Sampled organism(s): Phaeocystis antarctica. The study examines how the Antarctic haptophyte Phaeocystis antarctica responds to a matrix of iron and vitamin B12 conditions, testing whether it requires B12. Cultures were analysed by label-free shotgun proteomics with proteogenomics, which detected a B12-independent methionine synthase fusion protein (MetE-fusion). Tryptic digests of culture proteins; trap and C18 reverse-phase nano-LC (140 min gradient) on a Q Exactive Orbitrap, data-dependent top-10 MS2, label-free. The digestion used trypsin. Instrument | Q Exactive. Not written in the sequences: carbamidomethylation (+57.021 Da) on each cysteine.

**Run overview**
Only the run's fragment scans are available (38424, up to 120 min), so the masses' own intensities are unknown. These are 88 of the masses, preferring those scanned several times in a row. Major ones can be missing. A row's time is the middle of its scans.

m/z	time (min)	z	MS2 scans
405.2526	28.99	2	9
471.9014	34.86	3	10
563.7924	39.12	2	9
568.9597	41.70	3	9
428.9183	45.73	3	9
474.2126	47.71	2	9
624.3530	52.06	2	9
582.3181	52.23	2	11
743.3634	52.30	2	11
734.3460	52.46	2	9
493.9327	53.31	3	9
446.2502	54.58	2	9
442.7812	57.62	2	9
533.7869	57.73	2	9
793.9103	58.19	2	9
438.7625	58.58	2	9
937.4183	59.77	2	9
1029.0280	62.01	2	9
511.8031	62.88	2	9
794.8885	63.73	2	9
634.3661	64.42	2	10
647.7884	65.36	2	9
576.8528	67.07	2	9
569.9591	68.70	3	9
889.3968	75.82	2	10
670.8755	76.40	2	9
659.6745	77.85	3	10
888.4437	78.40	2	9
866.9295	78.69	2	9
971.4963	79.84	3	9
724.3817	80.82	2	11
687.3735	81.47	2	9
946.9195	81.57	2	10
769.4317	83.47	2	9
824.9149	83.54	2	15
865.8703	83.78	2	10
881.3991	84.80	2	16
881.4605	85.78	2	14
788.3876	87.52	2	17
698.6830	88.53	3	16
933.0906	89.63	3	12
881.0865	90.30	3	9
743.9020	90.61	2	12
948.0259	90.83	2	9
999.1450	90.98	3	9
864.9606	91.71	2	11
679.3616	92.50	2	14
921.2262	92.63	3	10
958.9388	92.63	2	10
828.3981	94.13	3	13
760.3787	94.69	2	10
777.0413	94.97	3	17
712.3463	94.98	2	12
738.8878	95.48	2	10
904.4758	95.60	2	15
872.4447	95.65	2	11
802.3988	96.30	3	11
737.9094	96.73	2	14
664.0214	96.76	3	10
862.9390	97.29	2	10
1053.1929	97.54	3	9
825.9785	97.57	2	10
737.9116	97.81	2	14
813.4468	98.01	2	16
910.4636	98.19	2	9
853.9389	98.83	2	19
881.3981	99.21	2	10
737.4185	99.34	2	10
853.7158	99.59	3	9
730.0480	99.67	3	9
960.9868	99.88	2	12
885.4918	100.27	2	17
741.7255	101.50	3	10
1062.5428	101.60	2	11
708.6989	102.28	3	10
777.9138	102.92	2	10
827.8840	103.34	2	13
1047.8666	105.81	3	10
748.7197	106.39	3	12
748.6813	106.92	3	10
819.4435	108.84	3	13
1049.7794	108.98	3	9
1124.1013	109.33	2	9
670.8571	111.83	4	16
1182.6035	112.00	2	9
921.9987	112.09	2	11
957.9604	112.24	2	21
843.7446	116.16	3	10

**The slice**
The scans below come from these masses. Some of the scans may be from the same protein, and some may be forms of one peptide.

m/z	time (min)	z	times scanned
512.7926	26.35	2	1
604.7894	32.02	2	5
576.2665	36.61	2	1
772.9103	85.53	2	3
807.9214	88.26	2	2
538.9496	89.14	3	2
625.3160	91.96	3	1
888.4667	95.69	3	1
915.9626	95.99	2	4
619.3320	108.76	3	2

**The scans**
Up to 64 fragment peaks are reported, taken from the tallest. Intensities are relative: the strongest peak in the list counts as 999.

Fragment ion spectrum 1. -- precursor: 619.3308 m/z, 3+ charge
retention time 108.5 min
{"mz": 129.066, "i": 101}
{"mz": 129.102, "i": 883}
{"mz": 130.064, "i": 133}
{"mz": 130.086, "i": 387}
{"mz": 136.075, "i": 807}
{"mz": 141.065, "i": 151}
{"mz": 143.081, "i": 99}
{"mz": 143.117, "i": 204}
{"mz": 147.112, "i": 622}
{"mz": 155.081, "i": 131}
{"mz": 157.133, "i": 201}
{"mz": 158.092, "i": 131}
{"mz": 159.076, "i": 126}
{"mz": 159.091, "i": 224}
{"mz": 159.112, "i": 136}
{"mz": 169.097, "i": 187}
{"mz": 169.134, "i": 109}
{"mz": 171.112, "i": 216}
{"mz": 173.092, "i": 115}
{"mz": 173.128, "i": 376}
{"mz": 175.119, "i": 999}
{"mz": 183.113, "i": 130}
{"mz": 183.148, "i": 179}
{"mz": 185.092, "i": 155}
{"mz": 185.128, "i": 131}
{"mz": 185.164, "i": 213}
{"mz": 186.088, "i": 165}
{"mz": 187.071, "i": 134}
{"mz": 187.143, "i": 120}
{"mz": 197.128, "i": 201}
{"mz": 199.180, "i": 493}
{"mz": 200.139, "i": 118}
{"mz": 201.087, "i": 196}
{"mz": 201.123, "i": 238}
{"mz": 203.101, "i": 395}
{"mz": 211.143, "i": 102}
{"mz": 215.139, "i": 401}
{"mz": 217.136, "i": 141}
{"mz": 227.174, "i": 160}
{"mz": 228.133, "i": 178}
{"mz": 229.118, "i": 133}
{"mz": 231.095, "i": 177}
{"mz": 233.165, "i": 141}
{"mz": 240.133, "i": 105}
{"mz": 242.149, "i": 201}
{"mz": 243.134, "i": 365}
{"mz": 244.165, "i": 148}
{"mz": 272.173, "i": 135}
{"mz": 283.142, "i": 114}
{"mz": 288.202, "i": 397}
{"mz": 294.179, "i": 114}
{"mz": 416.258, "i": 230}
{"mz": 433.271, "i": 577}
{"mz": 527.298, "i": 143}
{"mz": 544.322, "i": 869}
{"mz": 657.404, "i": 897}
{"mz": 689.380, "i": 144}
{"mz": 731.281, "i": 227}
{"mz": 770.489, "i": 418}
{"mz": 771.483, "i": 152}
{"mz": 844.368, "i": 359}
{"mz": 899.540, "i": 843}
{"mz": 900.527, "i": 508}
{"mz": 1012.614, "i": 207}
ID: TEEGEANLLELLQQLR, very strong, 99%
Protein: Uncharacterized protein (PANT1444_LOCUS19102, A0A7S0I0U9)
Peak annotations: {"y1": 175.12, "y5": 657.40, "y4": 544.32, "y7": 899.54, "y6": 770.49, "y2": 288.20, "a2": 203.10, "b8": 844.37, "y3": 416.26, "b7": 731.28, "y8": 1012.61, "b2": 231.10, "y4-NH3": 527.30, "y1-NH3": 158.09}

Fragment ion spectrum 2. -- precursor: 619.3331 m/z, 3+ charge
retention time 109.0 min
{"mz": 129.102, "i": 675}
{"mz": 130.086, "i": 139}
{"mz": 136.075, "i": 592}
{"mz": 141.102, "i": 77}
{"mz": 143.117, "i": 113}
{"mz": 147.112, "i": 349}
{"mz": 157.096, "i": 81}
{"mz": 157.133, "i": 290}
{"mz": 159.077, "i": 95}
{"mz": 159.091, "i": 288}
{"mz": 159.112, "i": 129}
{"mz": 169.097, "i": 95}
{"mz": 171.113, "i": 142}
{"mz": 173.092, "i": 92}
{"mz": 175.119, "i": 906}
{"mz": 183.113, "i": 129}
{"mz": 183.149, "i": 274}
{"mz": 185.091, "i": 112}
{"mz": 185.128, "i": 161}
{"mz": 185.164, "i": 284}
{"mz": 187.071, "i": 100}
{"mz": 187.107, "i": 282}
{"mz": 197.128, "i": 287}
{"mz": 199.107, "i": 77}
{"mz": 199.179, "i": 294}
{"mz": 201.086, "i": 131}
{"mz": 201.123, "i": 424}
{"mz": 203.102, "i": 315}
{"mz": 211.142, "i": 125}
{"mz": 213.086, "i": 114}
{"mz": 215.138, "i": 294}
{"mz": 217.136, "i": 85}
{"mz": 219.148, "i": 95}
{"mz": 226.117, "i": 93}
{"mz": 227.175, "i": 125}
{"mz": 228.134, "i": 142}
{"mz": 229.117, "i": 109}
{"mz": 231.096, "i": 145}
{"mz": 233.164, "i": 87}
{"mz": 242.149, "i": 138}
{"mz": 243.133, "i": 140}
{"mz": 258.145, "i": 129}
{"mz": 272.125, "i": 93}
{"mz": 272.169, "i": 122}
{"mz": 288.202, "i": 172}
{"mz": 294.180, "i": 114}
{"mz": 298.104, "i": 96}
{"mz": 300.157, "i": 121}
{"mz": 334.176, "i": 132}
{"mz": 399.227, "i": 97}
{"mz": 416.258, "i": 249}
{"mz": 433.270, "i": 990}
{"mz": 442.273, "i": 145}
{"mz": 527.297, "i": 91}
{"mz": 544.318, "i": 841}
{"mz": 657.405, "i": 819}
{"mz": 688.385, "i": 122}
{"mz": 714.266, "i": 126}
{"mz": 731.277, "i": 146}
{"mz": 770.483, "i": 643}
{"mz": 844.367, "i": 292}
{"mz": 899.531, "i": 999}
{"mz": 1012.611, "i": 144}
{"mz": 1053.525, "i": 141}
Same precursor as scan 1 and at about the same time. The peaks in common include that scan's y1, y2, y3, y4, y5, y6, y7 and y8.
ID: TEEGEANLLELLQQLR, strong, 90%
Protein: Uncharacterized protein (PANT1444_LOCUS19102, A0A7S0I0U9)
Peak annotations: {"y7": 899.53, "y1": 175.12, "y4": 544.32, "y5": 657.41, "y6": 770.48, "a2": 203.10, "b8": 844.37, "y3": 416.26, "y2": 288.20, "b7": 731.28, "b2": 231.10, "y8": 1012.61, "b2-H2O": 213.09, "y3-NH3": 399.23, "y4-NH3": 527.30}

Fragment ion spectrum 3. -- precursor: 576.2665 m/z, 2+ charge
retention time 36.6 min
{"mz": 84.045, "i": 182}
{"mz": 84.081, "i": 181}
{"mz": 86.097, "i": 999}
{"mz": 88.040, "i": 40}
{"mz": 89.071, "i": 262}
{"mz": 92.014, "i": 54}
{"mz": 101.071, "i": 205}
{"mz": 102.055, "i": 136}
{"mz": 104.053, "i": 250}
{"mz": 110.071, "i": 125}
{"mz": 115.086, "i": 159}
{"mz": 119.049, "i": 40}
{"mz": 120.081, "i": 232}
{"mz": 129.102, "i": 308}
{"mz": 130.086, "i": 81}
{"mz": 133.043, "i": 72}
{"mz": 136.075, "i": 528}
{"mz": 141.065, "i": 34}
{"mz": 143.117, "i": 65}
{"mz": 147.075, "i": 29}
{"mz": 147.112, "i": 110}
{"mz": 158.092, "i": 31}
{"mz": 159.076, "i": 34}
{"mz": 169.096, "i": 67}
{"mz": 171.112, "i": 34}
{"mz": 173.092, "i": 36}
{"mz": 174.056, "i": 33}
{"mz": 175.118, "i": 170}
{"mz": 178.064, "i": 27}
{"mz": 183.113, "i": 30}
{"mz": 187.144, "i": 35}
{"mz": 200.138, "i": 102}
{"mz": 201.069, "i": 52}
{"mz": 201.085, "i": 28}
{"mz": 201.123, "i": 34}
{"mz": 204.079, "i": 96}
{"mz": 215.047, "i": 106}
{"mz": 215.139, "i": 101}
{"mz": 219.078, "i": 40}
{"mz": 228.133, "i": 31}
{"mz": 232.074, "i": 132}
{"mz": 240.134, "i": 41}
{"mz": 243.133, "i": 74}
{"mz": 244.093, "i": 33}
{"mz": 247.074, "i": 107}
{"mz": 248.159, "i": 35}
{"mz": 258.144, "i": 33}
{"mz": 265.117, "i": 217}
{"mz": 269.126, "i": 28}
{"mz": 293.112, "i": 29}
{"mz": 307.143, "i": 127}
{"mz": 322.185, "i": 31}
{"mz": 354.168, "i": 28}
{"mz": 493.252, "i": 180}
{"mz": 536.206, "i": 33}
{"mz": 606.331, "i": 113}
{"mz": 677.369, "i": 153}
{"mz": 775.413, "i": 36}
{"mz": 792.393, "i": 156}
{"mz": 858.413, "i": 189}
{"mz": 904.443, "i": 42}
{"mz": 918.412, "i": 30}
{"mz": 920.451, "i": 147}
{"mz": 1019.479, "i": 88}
ID: ACQDALGNFR, very strong, 99%
Protein: Uncharacterized protein (PANT1444_LOCUS19102, A0A7S0I0U9)
Peak annotations: {"L/I immonium": 86.10, "F immonium": 120.08, "Q immonium": 101.07, "Q-NH3 immonium": 84.05, "y4": 493.25, "y1": 175.12, "y7": 792.39, "y6": 677.37, "y8": 920.45, "b2": 232.07, "y5": 606.33, "a2": 204.08, "C(cam) immonium": 133.04, "D immonium": 88.04, "y2": 322.19, "y1-NH3": 158.09}

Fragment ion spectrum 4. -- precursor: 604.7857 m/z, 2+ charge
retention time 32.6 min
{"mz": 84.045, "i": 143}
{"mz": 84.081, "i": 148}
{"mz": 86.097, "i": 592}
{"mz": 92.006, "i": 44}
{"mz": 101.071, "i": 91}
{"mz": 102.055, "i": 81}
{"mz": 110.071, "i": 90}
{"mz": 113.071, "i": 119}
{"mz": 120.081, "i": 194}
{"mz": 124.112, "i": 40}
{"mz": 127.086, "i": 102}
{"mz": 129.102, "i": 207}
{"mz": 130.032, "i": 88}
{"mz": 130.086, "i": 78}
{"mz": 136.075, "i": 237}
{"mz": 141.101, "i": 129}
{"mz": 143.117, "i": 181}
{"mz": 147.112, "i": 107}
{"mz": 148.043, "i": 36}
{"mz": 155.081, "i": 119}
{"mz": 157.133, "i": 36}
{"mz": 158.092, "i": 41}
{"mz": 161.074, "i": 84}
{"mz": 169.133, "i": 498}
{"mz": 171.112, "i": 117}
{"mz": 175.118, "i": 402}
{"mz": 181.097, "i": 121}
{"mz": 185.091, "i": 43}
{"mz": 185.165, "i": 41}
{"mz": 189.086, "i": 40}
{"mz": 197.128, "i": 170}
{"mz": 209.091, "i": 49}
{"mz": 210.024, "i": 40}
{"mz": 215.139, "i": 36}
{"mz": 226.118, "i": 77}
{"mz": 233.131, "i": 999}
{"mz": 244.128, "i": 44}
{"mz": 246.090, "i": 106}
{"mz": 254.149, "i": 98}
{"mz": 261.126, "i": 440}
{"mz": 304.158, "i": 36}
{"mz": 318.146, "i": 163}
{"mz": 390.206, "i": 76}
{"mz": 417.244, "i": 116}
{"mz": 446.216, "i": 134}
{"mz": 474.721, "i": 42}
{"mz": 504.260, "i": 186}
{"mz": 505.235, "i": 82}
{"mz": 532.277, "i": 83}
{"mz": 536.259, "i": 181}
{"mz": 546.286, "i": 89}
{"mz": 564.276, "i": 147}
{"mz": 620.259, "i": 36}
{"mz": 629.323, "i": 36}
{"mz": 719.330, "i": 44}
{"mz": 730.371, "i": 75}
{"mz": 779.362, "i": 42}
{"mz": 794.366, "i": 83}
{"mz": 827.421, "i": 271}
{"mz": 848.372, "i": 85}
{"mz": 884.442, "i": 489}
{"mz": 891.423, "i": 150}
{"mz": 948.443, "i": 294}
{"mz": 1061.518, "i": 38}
ID: M[Oxidation]LGPTM[Oxidation]ELER, very strong, 99%
Protein: Uncharacterized protein (PANT1444_LOCUS19102, A0A7S0I0U9)
Peak annotations: {"a2": 233.13, "L/I immonium": 86.10, "y8-CH4SO": 884.44, "b2": 261.13, "y1": 175.12, "y8": 948.44, "y7-CH4SO": 827.42, "b2-CH4SO": 197.13, "b3": 318.15, "y7": 891.42, "E-H2O immonium": 84.05, "y7^2": 446.22, "y3": 417.24, "b3-CH4SO": 254.15, "y4": 546.29, "y6": 794.37, "E immonium": 102.06, "y6-CH4SO": 730.37, "y8^2": 474.72, "y1-NH3": 158.09, "y9": 1061.52, "y2": 304.16, "y5-CH4SO": 629.32}

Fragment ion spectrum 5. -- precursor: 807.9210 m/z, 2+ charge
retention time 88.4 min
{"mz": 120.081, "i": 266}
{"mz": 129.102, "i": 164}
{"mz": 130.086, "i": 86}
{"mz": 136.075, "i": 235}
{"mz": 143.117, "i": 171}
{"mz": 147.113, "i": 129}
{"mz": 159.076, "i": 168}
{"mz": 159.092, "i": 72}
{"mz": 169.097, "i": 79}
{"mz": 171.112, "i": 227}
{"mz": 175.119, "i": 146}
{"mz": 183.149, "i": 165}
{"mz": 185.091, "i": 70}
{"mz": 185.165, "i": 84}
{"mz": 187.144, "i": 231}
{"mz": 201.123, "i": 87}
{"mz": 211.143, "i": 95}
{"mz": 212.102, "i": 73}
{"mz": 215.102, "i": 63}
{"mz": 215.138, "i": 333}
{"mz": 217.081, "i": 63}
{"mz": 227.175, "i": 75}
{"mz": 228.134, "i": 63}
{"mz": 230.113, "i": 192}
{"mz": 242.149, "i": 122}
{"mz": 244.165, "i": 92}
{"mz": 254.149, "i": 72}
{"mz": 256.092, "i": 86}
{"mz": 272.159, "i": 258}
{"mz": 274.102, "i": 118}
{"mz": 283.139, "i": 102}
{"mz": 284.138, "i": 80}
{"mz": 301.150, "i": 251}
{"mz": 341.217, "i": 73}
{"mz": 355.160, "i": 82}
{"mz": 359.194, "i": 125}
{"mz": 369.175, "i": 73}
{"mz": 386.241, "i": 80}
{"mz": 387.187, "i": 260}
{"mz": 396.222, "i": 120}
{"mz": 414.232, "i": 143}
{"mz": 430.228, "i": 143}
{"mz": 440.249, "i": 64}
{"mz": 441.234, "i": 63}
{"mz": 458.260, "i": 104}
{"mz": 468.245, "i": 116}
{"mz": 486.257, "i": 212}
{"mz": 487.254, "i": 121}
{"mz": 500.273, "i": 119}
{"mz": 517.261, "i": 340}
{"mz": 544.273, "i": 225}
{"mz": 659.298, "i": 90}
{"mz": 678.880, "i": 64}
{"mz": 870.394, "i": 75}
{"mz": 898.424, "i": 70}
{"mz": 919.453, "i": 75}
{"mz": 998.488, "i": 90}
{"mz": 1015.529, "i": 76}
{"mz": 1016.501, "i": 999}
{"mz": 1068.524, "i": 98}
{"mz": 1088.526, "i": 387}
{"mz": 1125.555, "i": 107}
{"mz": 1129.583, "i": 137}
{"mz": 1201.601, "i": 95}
ID: SAAALLPWVEEETAK, strong, 90%
Protein: Uncharacterized protein (PANT1444_LOCUS19102, A0A7S0I0U9)
Peak annotations: {"y9": 1088.53, "b4": 301.15, "b3": 230.11, "b2": 159.08, "y1-H2O": 129.10, "b5": 414.23, "y4-H2O": 430.23, "y1": 147.11, "b5-H2O": 396.22, "b4-H2O": 283.14, "y10": 1201.60, "y2-NH3": 201.12, "y1-NH3": 130.09, "a5": 386.24, "b3-H2O": 212.10, "W immonium": 159.09}

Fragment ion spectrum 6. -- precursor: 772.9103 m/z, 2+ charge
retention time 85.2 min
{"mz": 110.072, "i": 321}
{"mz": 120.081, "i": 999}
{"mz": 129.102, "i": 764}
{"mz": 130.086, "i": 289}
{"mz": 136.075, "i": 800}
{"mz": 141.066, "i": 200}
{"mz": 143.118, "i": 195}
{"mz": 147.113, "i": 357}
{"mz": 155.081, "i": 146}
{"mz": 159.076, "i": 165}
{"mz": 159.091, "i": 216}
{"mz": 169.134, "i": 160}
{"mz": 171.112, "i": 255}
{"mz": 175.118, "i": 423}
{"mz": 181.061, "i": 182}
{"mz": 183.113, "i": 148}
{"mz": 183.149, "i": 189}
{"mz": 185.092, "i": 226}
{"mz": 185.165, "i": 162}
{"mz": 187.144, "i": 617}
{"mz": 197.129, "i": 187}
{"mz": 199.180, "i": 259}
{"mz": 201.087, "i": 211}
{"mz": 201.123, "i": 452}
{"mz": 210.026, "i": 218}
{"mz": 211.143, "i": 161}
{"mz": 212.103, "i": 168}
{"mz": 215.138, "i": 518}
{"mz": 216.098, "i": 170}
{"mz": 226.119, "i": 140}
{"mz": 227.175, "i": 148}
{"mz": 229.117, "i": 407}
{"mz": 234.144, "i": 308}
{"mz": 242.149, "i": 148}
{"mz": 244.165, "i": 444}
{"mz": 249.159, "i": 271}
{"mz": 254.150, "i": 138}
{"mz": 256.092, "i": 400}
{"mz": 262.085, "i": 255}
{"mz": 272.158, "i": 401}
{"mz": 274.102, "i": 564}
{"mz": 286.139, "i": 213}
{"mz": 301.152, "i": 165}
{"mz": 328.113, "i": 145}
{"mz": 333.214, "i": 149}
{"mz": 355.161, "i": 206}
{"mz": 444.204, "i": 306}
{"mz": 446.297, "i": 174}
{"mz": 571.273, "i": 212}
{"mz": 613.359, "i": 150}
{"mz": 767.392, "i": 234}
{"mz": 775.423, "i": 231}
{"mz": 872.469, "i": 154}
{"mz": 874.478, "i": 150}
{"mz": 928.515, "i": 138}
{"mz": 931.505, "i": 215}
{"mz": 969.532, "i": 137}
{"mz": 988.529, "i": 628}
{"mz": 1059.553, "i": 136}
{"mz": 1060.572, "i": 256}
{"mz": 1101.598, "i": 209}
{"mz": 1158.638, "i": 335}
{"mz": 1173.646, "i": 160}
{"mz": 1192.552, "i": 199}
ID: ASDLGLGGVAEELVSK, very strong, 99%
Protein: ArsA/GET3 Anion-transporting ATPase-like domain-containing protein (PANT1444_LOCUS187, A0A7S0HAT0)
Peak annotations: {"y1-H2O": 129.10, "y10": 988.53, "b3": 274.10, "b3-H2O": 256.09, "y1": 147.11, "y12": 1158.64, "y2": 234.14, "b5": 444.20, "y1-NH3": 130.09, "y7": 775.42, "y9": 931.51, "int(DLG)": 286.14, "y11": 1101.60, "b2-H2O": 141.07, "y4": 446.30, "b2": 159.08, "y8": 874.48, "y3": 333.21}

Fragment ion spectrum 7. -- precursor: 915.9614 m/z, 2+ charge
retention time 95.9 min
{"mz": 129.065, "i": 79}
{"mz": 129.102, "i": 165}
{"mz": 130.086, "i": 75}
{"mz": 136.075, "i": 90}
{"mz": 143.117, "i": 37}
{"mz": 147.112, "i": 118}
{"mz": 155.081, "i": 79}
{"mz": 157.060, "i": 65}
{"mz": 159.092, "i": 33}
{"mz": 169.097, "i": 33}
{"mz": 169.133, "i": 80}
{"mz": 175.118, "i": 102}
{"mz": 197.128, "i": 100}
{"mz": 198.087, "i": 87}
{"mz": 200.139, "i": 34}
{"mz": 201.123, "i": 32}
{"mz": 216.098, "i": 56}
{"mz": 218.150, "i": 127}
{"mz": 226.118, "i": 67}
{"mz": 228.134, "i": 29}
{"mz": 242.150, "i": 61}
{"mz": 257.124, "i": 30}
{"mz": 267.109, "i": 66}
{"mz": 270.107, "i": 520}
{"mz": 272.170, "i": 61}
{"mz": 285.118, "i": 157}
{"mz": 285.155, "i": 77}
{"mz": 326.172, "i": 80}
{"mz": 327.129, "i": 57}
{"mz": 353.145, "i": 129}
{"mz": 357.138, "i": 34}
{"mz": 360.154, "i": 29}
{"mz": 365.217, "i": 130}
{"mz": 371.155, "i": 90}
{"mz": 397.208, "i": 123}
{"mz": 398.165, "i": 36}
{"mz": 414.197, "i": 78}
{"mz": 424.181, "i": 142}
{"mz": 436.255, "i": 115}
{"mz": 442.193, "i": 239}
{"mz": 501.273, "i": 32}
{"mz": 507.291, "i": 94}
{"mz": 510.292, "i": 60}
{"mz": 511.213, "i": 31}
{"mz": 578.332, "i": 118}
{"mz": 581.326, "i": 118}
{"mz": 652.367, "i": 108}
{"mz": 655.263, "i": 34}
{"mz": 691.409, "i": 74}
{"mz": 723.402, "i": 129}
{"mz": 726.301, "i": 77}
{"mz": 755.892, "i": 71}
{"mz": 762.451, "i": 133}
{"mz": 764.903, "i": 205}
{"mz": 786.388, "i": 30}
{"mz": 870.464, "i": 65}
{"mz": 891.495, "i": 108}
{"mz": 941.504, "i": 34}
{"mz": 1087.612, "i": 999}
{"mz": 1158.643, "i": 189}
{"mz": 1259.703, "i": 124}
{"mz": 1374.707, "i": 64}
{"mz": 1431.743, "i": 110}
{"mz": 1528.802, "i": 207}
ID: AGSSPGDTAPVEALAAAFAK, very strong, 99%
Protein: Uncharacterized protein (PANT1444_LOCUS19102, A0A7S0I0U9)
Peak annotations: {"y11": 1087.61, "int(PGD)": 270.11, "int(PGDTA)": 442.19, "y16": 1528.80, "y16^2": 764.90, "y12": 1158.64, "y1-H2O": 129.10, "b4-H2O": 285.12, "y8": 762.45, "y3": 365.22, "y2": 218.15, "y13": 1259.70, "int(APVE)": 397.21, "int(PVEALA)": 581.33, "y6": 578.33, "y1": 147.11, "y4": 436.26, "y15": 1431.74, "y9": 891.50, "int(PV)": 197.13, "y5": 507.29, "int(PGDT)": 371.16, "b3-H2O": 198.09, "int(PVE)": 326.17, "int(PV-CO)": 169.13, "int(PG)": 155.08, "b2": 129.07, "b9-H2O": 726.30, "y1-NH3": 130.09, "y7": 691.41, "y16-H2O^2": 755.89, "y14": 1374.71, "int(PVEAL)": 510.29, "b3": 216.10, "int(SPGD)": 357.14, "y2-H2O": 200.14, "b8-H2O": 655.26, "int(AP)": 169.10, "y2-NH3": 201.12}

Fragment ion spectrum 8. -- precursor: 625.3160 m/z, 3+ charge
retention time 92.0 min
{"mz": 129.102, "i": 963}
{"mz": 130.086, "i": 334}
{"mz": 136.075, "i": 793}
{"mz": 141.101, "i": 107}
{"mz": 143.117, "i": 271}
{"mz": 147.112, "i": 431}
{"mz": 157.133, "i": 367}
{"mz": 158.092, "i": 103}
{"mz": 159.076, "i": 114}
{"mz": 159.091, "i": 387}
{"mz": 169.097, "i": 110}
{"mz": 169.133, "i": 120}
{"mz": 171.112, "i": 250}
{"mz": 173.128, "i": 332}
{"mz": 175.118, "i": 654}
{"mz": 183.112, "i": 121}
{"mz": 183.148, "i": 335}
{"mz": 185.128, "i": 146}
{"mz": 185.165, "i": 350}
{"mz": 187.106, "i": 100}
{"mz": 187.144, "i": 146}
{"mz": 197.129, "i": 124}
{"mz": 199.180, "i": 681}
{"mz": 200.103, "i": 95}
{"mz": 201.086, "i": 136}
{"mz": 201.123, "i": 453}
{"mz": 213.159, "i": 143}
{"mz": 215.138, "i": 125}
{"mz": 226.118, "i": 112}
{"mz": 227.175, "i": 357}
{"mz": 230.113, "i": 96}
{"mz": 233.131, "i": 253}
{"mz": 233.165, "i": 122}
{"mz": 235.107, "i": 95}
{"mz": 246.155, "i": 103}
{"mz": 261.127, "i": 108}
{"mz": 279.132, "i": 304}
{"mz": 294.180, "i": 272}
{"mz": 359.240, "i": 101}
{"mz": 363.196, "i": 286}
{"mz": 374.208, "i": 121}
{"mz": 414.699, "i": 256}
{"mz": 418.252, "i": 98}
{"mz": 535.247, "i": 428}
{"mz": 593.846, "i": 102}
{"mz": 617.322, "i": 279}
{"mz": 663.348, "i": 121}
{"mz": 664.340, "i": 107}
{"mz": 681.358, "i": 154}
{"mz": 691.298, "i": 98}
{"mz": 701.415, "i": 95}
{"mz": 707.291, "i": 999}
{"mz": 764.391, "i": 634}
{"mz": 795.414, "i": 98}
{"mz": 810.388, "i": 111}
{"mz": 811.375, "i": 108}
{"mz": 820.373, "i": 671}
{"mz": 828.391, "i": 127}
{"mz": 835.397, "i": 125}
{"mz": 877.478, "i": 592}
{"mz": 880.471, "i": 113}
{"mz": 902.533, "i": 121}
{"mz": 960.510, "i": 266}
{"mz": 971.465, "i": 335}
ID: QPDAVVAM[Oxidation]LLLGDGDSTR, strong, 90%
Protein: Uncharacterized protein (PANT1444_LOCUS19102, A0A7S0I0U9)
Peak annotations: {"y7": 707.29, "y8": 820.37, "y1": 175.12, "b8-CH4SO": 764.39, "b9-CH4SO": 877.48, "y5": 535.25, "y3": 363.20, "b7": 681.36, "b8": 828.39, "b7-H2O": 663.35, "int(M[Oxidation]LL)": 374.21, "b2": 226.12, "b8-H2O": 810.39, "b8-NH3": 811.38, "b7-NH3": 664.34, "y1-NH3": 158.09}

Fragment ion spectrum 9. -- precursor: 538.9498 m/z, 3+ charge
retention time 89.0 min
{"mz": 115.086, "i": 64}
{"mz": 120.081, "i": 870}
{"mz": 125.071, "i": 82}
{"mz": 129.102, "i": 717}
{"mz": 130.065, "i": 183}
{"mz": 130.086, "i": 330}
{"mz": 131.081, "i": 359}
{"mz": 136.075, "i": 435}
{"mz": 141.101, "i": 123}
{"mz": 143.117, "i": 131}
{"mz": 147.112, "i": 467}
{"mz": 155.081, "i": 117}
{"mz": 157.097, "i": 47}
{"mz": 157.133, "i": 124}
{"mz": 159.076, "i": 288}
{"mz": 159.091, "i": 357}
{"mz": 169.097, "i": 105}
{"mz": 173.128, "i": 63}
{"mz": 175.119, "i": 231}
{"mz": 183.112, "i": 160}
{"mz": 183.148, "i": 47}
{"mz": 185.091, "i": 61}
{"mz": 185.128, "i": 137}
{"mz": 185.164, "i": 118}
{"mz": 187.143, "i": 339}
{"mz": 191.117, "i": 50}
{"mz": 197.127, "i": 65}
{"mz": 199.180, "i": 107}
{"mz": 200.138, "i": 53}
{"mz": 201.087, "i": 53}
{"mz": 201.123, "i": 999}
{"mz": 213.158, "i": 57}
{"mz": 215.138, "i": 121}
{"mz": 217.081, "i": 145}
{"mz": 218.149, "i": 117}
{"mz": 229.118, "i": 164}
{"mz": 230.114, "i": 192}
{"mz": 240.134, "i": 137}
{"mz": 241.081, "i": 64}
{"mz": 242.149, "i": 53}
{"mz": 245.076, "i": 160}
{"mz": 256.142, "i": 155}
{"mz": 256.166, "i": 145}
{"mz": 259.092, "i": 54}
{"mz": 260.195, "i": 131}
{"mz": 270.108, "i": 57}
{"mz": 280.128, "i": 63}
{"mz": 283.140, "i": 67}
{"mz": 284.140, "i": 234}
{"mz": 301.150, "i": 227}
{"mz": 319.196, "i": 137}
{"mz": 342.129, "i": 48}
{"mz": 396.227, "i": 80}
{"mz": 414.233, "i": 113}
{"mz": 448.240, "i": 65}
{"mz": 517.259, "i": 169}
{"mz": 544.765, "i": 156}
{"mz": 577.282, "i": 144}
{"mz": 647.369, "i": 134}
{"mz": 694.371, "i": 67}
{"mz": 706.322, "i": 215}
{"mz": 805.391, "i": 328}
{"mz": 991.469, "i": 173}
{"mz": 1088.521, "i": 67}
The same neutral mass as scan 5, at another charge. Shared peaks include that scan's b2, b3, b4, b5, y1 and y9.
ID: SAAALLPWVEEETAK, very strong, 99%
Protein: Uncharacterized protein (PANT1444_LOCUS19102, A0A7S0I0U9)
Peak annotations: {"y2-NH3": 201.12, "y1-H2O": 129.10, "y1": 147.11, "a2": 131.08, "W immonium": 159.09, "y1-NH3": 130.09, "y7": 805.39, "b2": 159.08, "int(PW)": 284.14, "b4": 301.15, "y6": 706.32, "b3": 230.11, "y8": 991.47, "int(VE)": 229.12, "y9^2": 544.77, "int(PW-CO)": 256.14, "int(AAL)": 256.17, "y5": 577.28, "y3": 319.20, "int(AL)": 185.13, "int(AL-CO)": 157.13, "y2": 218.15, "b5": 414.23, "b5-H2O": 396.23, "y9": 1088.52, "b4-H2O": 283.14, "y4": 448.24, "int(EE-H2O)": 241.08, "int(EE)": 259.09, "y2-H2O": 200.14}

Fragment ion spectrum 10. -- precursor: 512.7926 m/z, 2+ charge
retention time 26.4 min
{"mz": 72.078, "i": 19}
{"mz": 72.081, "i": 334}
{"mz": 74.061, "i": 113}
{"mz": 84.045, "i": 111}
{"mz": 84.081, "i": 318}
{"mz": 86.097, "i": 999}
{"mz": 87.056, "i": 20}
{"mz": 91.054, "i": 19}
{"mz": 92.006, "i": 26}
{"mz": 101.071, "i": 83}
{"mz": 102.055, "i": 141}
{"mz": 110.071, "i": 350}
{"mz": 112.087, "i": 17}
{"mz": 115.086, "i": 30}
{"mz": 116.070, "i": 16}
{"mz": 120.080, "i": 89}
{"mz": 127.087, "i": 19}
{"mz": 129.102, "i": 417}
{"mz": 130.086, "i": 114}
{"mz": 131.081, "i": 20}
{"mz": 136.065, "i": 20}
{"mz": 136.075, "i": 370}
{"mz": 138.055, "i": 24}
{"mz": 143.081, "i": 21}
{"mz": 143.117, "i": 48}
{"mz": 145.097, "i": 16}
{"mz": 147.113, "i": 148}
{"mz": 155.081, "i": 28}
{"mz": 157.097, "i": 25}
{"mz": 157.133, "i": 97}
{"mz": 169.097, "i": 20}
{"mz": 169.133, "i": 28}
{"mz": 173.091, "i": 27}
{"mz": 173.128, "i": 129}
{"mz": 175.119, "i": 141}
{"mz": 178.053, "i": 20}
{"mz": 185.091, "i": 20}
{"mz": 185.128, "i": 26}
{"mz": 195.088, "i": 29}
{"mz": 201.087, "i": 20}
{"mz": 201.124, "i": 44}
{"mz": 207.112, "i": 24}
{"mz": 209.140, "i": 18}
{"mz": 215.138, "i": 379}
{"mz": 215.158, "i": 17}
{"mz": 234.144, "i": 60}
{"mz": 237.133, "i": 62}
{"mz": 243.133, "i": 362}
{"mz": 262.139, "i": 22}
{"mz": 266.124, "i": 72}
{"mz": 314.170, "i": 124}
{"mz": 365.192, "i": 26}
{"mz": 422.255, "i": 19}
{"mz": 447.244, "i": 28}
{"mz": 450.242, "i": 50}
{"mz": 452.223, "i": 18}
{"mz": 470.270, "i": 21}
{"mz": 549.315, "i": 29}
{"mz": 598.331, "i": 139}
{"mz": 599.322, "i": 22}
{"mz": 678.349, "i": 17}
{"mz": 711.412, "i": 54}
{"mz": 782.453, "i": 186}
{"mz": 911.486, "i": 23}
ID: LEALGAHVSK, very strong, 99%
Protein: Uncharacterized protein (PANT1444_LOCUS19102, A0A7S0I0U9)
Peak annotations: {"L/I immonium": 86.10, "y1-H2O": 129.10, "a2": 215.14, "b2": 243.13, "H immonium": 110.07, "V immonium": 72.08, "K-NH3 immonium": 84.08, "y8": 782.45, "y1": 147.11, "E immonium": 102.06, "y6": 598.33, "b3": 314.17, "y1-NH3": 130.09, "E-H2O immonium": 84.05, "int(AL-CO)": 157.13, "int(GAH)": 266.12, "int(HV)": 237.13, "y2": 234.14, "y7": 711.41, "y9-H2O^2": 447.24, "int(EA-CO)": 173.09, "int(GAHV)": 365.19, "int(AL)": 185.13, "y9": 911.49, "y4": 470.27, "int(EA)": 201.09, "int(HV-CO)": 209.14}

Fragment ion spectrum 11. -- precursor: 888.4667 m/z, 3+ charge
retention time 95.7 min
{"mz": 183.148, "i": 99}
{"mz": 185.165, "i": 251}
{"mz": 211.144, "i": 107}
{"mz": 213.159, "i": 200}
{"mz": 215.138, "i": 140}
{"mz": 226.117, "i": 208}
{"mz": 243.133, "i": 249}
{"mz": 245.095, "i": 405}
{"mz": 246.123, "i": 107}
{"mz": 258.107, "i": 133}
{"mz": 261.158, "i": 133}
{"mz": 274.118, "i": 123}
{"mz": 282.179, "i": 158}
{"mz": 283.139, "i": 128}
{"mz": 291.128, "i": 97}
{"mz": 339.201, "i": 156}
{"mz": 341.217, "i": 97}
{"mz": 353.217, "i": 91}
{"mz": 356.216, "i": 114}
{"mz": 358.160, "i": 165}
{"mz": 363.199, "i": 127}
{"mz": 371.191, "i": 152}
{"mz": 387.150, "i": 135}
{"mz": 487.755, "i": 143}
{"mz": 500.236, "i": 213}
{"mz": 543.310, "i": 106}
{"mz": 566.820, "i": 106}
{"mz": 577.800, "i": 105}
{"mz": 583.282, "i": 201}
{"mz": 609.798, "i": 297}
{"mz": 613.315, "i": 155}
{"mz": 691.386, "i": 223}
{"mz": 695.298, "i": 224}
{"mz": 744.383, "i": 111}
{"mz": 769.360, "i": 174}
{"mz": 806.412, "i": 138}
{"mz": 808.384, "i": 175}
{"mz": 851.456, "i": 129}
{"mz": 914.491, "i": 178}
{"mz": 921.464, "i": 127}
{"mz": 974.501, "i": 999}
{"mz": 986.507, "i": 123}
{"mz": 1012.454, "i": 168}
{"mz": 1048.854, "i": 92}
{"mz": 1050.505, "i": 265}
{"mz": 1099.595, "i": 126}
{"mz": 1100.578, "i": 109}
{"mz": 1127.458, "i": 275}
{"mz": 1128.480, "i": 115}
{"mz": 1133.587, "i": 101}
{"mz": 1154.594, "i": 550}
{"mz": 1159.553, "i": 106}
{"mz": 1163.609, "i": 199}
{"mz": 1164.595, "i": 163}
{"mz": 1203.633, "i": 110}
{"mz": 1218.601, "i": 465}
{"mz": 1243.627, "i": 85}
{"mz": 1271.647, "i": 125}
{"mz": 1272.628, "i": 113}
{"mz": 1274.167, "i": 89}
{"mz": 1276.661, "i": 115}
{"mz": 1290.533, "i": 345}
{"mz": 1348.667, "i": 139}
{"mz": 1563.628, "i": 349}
ID: LSNPTPQLPLAALEPM[Oxidation]PADQAAFVR, weak, 60%
Protein: Uncharacterized protein (PANT1444_LOCUS19102, A0A7S0I0U9), if the peptide is right
Peak annotations: {"y9": 974.50, "y11-CH4SO": 1154.59, "y11^2": 609.80, "y6": 691.39, "int(PLA)": 282.18, "int(PQL)": 339.20, "y9^2": 487.76, "y7": 806.41, "b8": 851.46, "y11-CH4SO^2": 577.80, "int(PLAA)": 353.22}

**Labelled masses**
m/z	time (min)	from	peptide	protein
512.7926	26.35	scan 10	LEALGAHVSK	Uncharacterized protein (A0A7S0I0U9)
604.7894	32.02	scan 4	M[Oxidation]LGPTM[Oxidation]ELER	Uncharacterized protein (A0A7S0I0U9)
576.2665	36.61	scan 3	ACQDALGNFR	Uncharacterized protein (A0A7S0I0U9)
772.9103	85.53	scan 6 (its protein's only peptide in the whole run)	ASDLGLGGVAEELVSK	ArsA/GET3 Anion-transporting ATPase-like domain-containing protein (A0A7S0HAT0) (rests on one peptide)
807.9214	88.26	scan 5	SAAALLPWVEEETAK	Uncharacterized protein (A0A7S0I0U9)
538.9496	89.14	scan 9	SAAALLPWVEEETAK	Uncharacterized protein (A0A7S0I0U9)
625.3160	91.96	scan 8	QPDAVVAM[Oxidation]LLLGDGDSTR	Uncharacterized protein (A0A7S0I0U9)
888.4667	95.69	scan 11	LSNPTPQLPLAALEPM[Oxidation]PADQAAFVR (uncertain)	Uncharacterized protein (A0A7S0I0U9), if the peptide is right
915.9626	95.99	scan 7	AGSSPGDTAPVEALAAAFAK	Uncharacterized protein (A0A7S0I0U9)
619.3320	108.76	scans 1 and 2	TEEGEANLLELLQQLR	Uncharacterized protein (A0A7S0I0U9)

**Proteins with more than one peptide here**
- Scans 1, 2, 3, 4, 5, 7, 8, 9 and 10: 7 peptides of Uncharacterized protein (PANT1444_LOCUS19102, A0A7S0I0U9). These scans cover residues 15-24, 266-280, 336-355, 374-383, 438-447, 835-850 and 913-930 of its 1040 residues. Scan 11 may belong here too.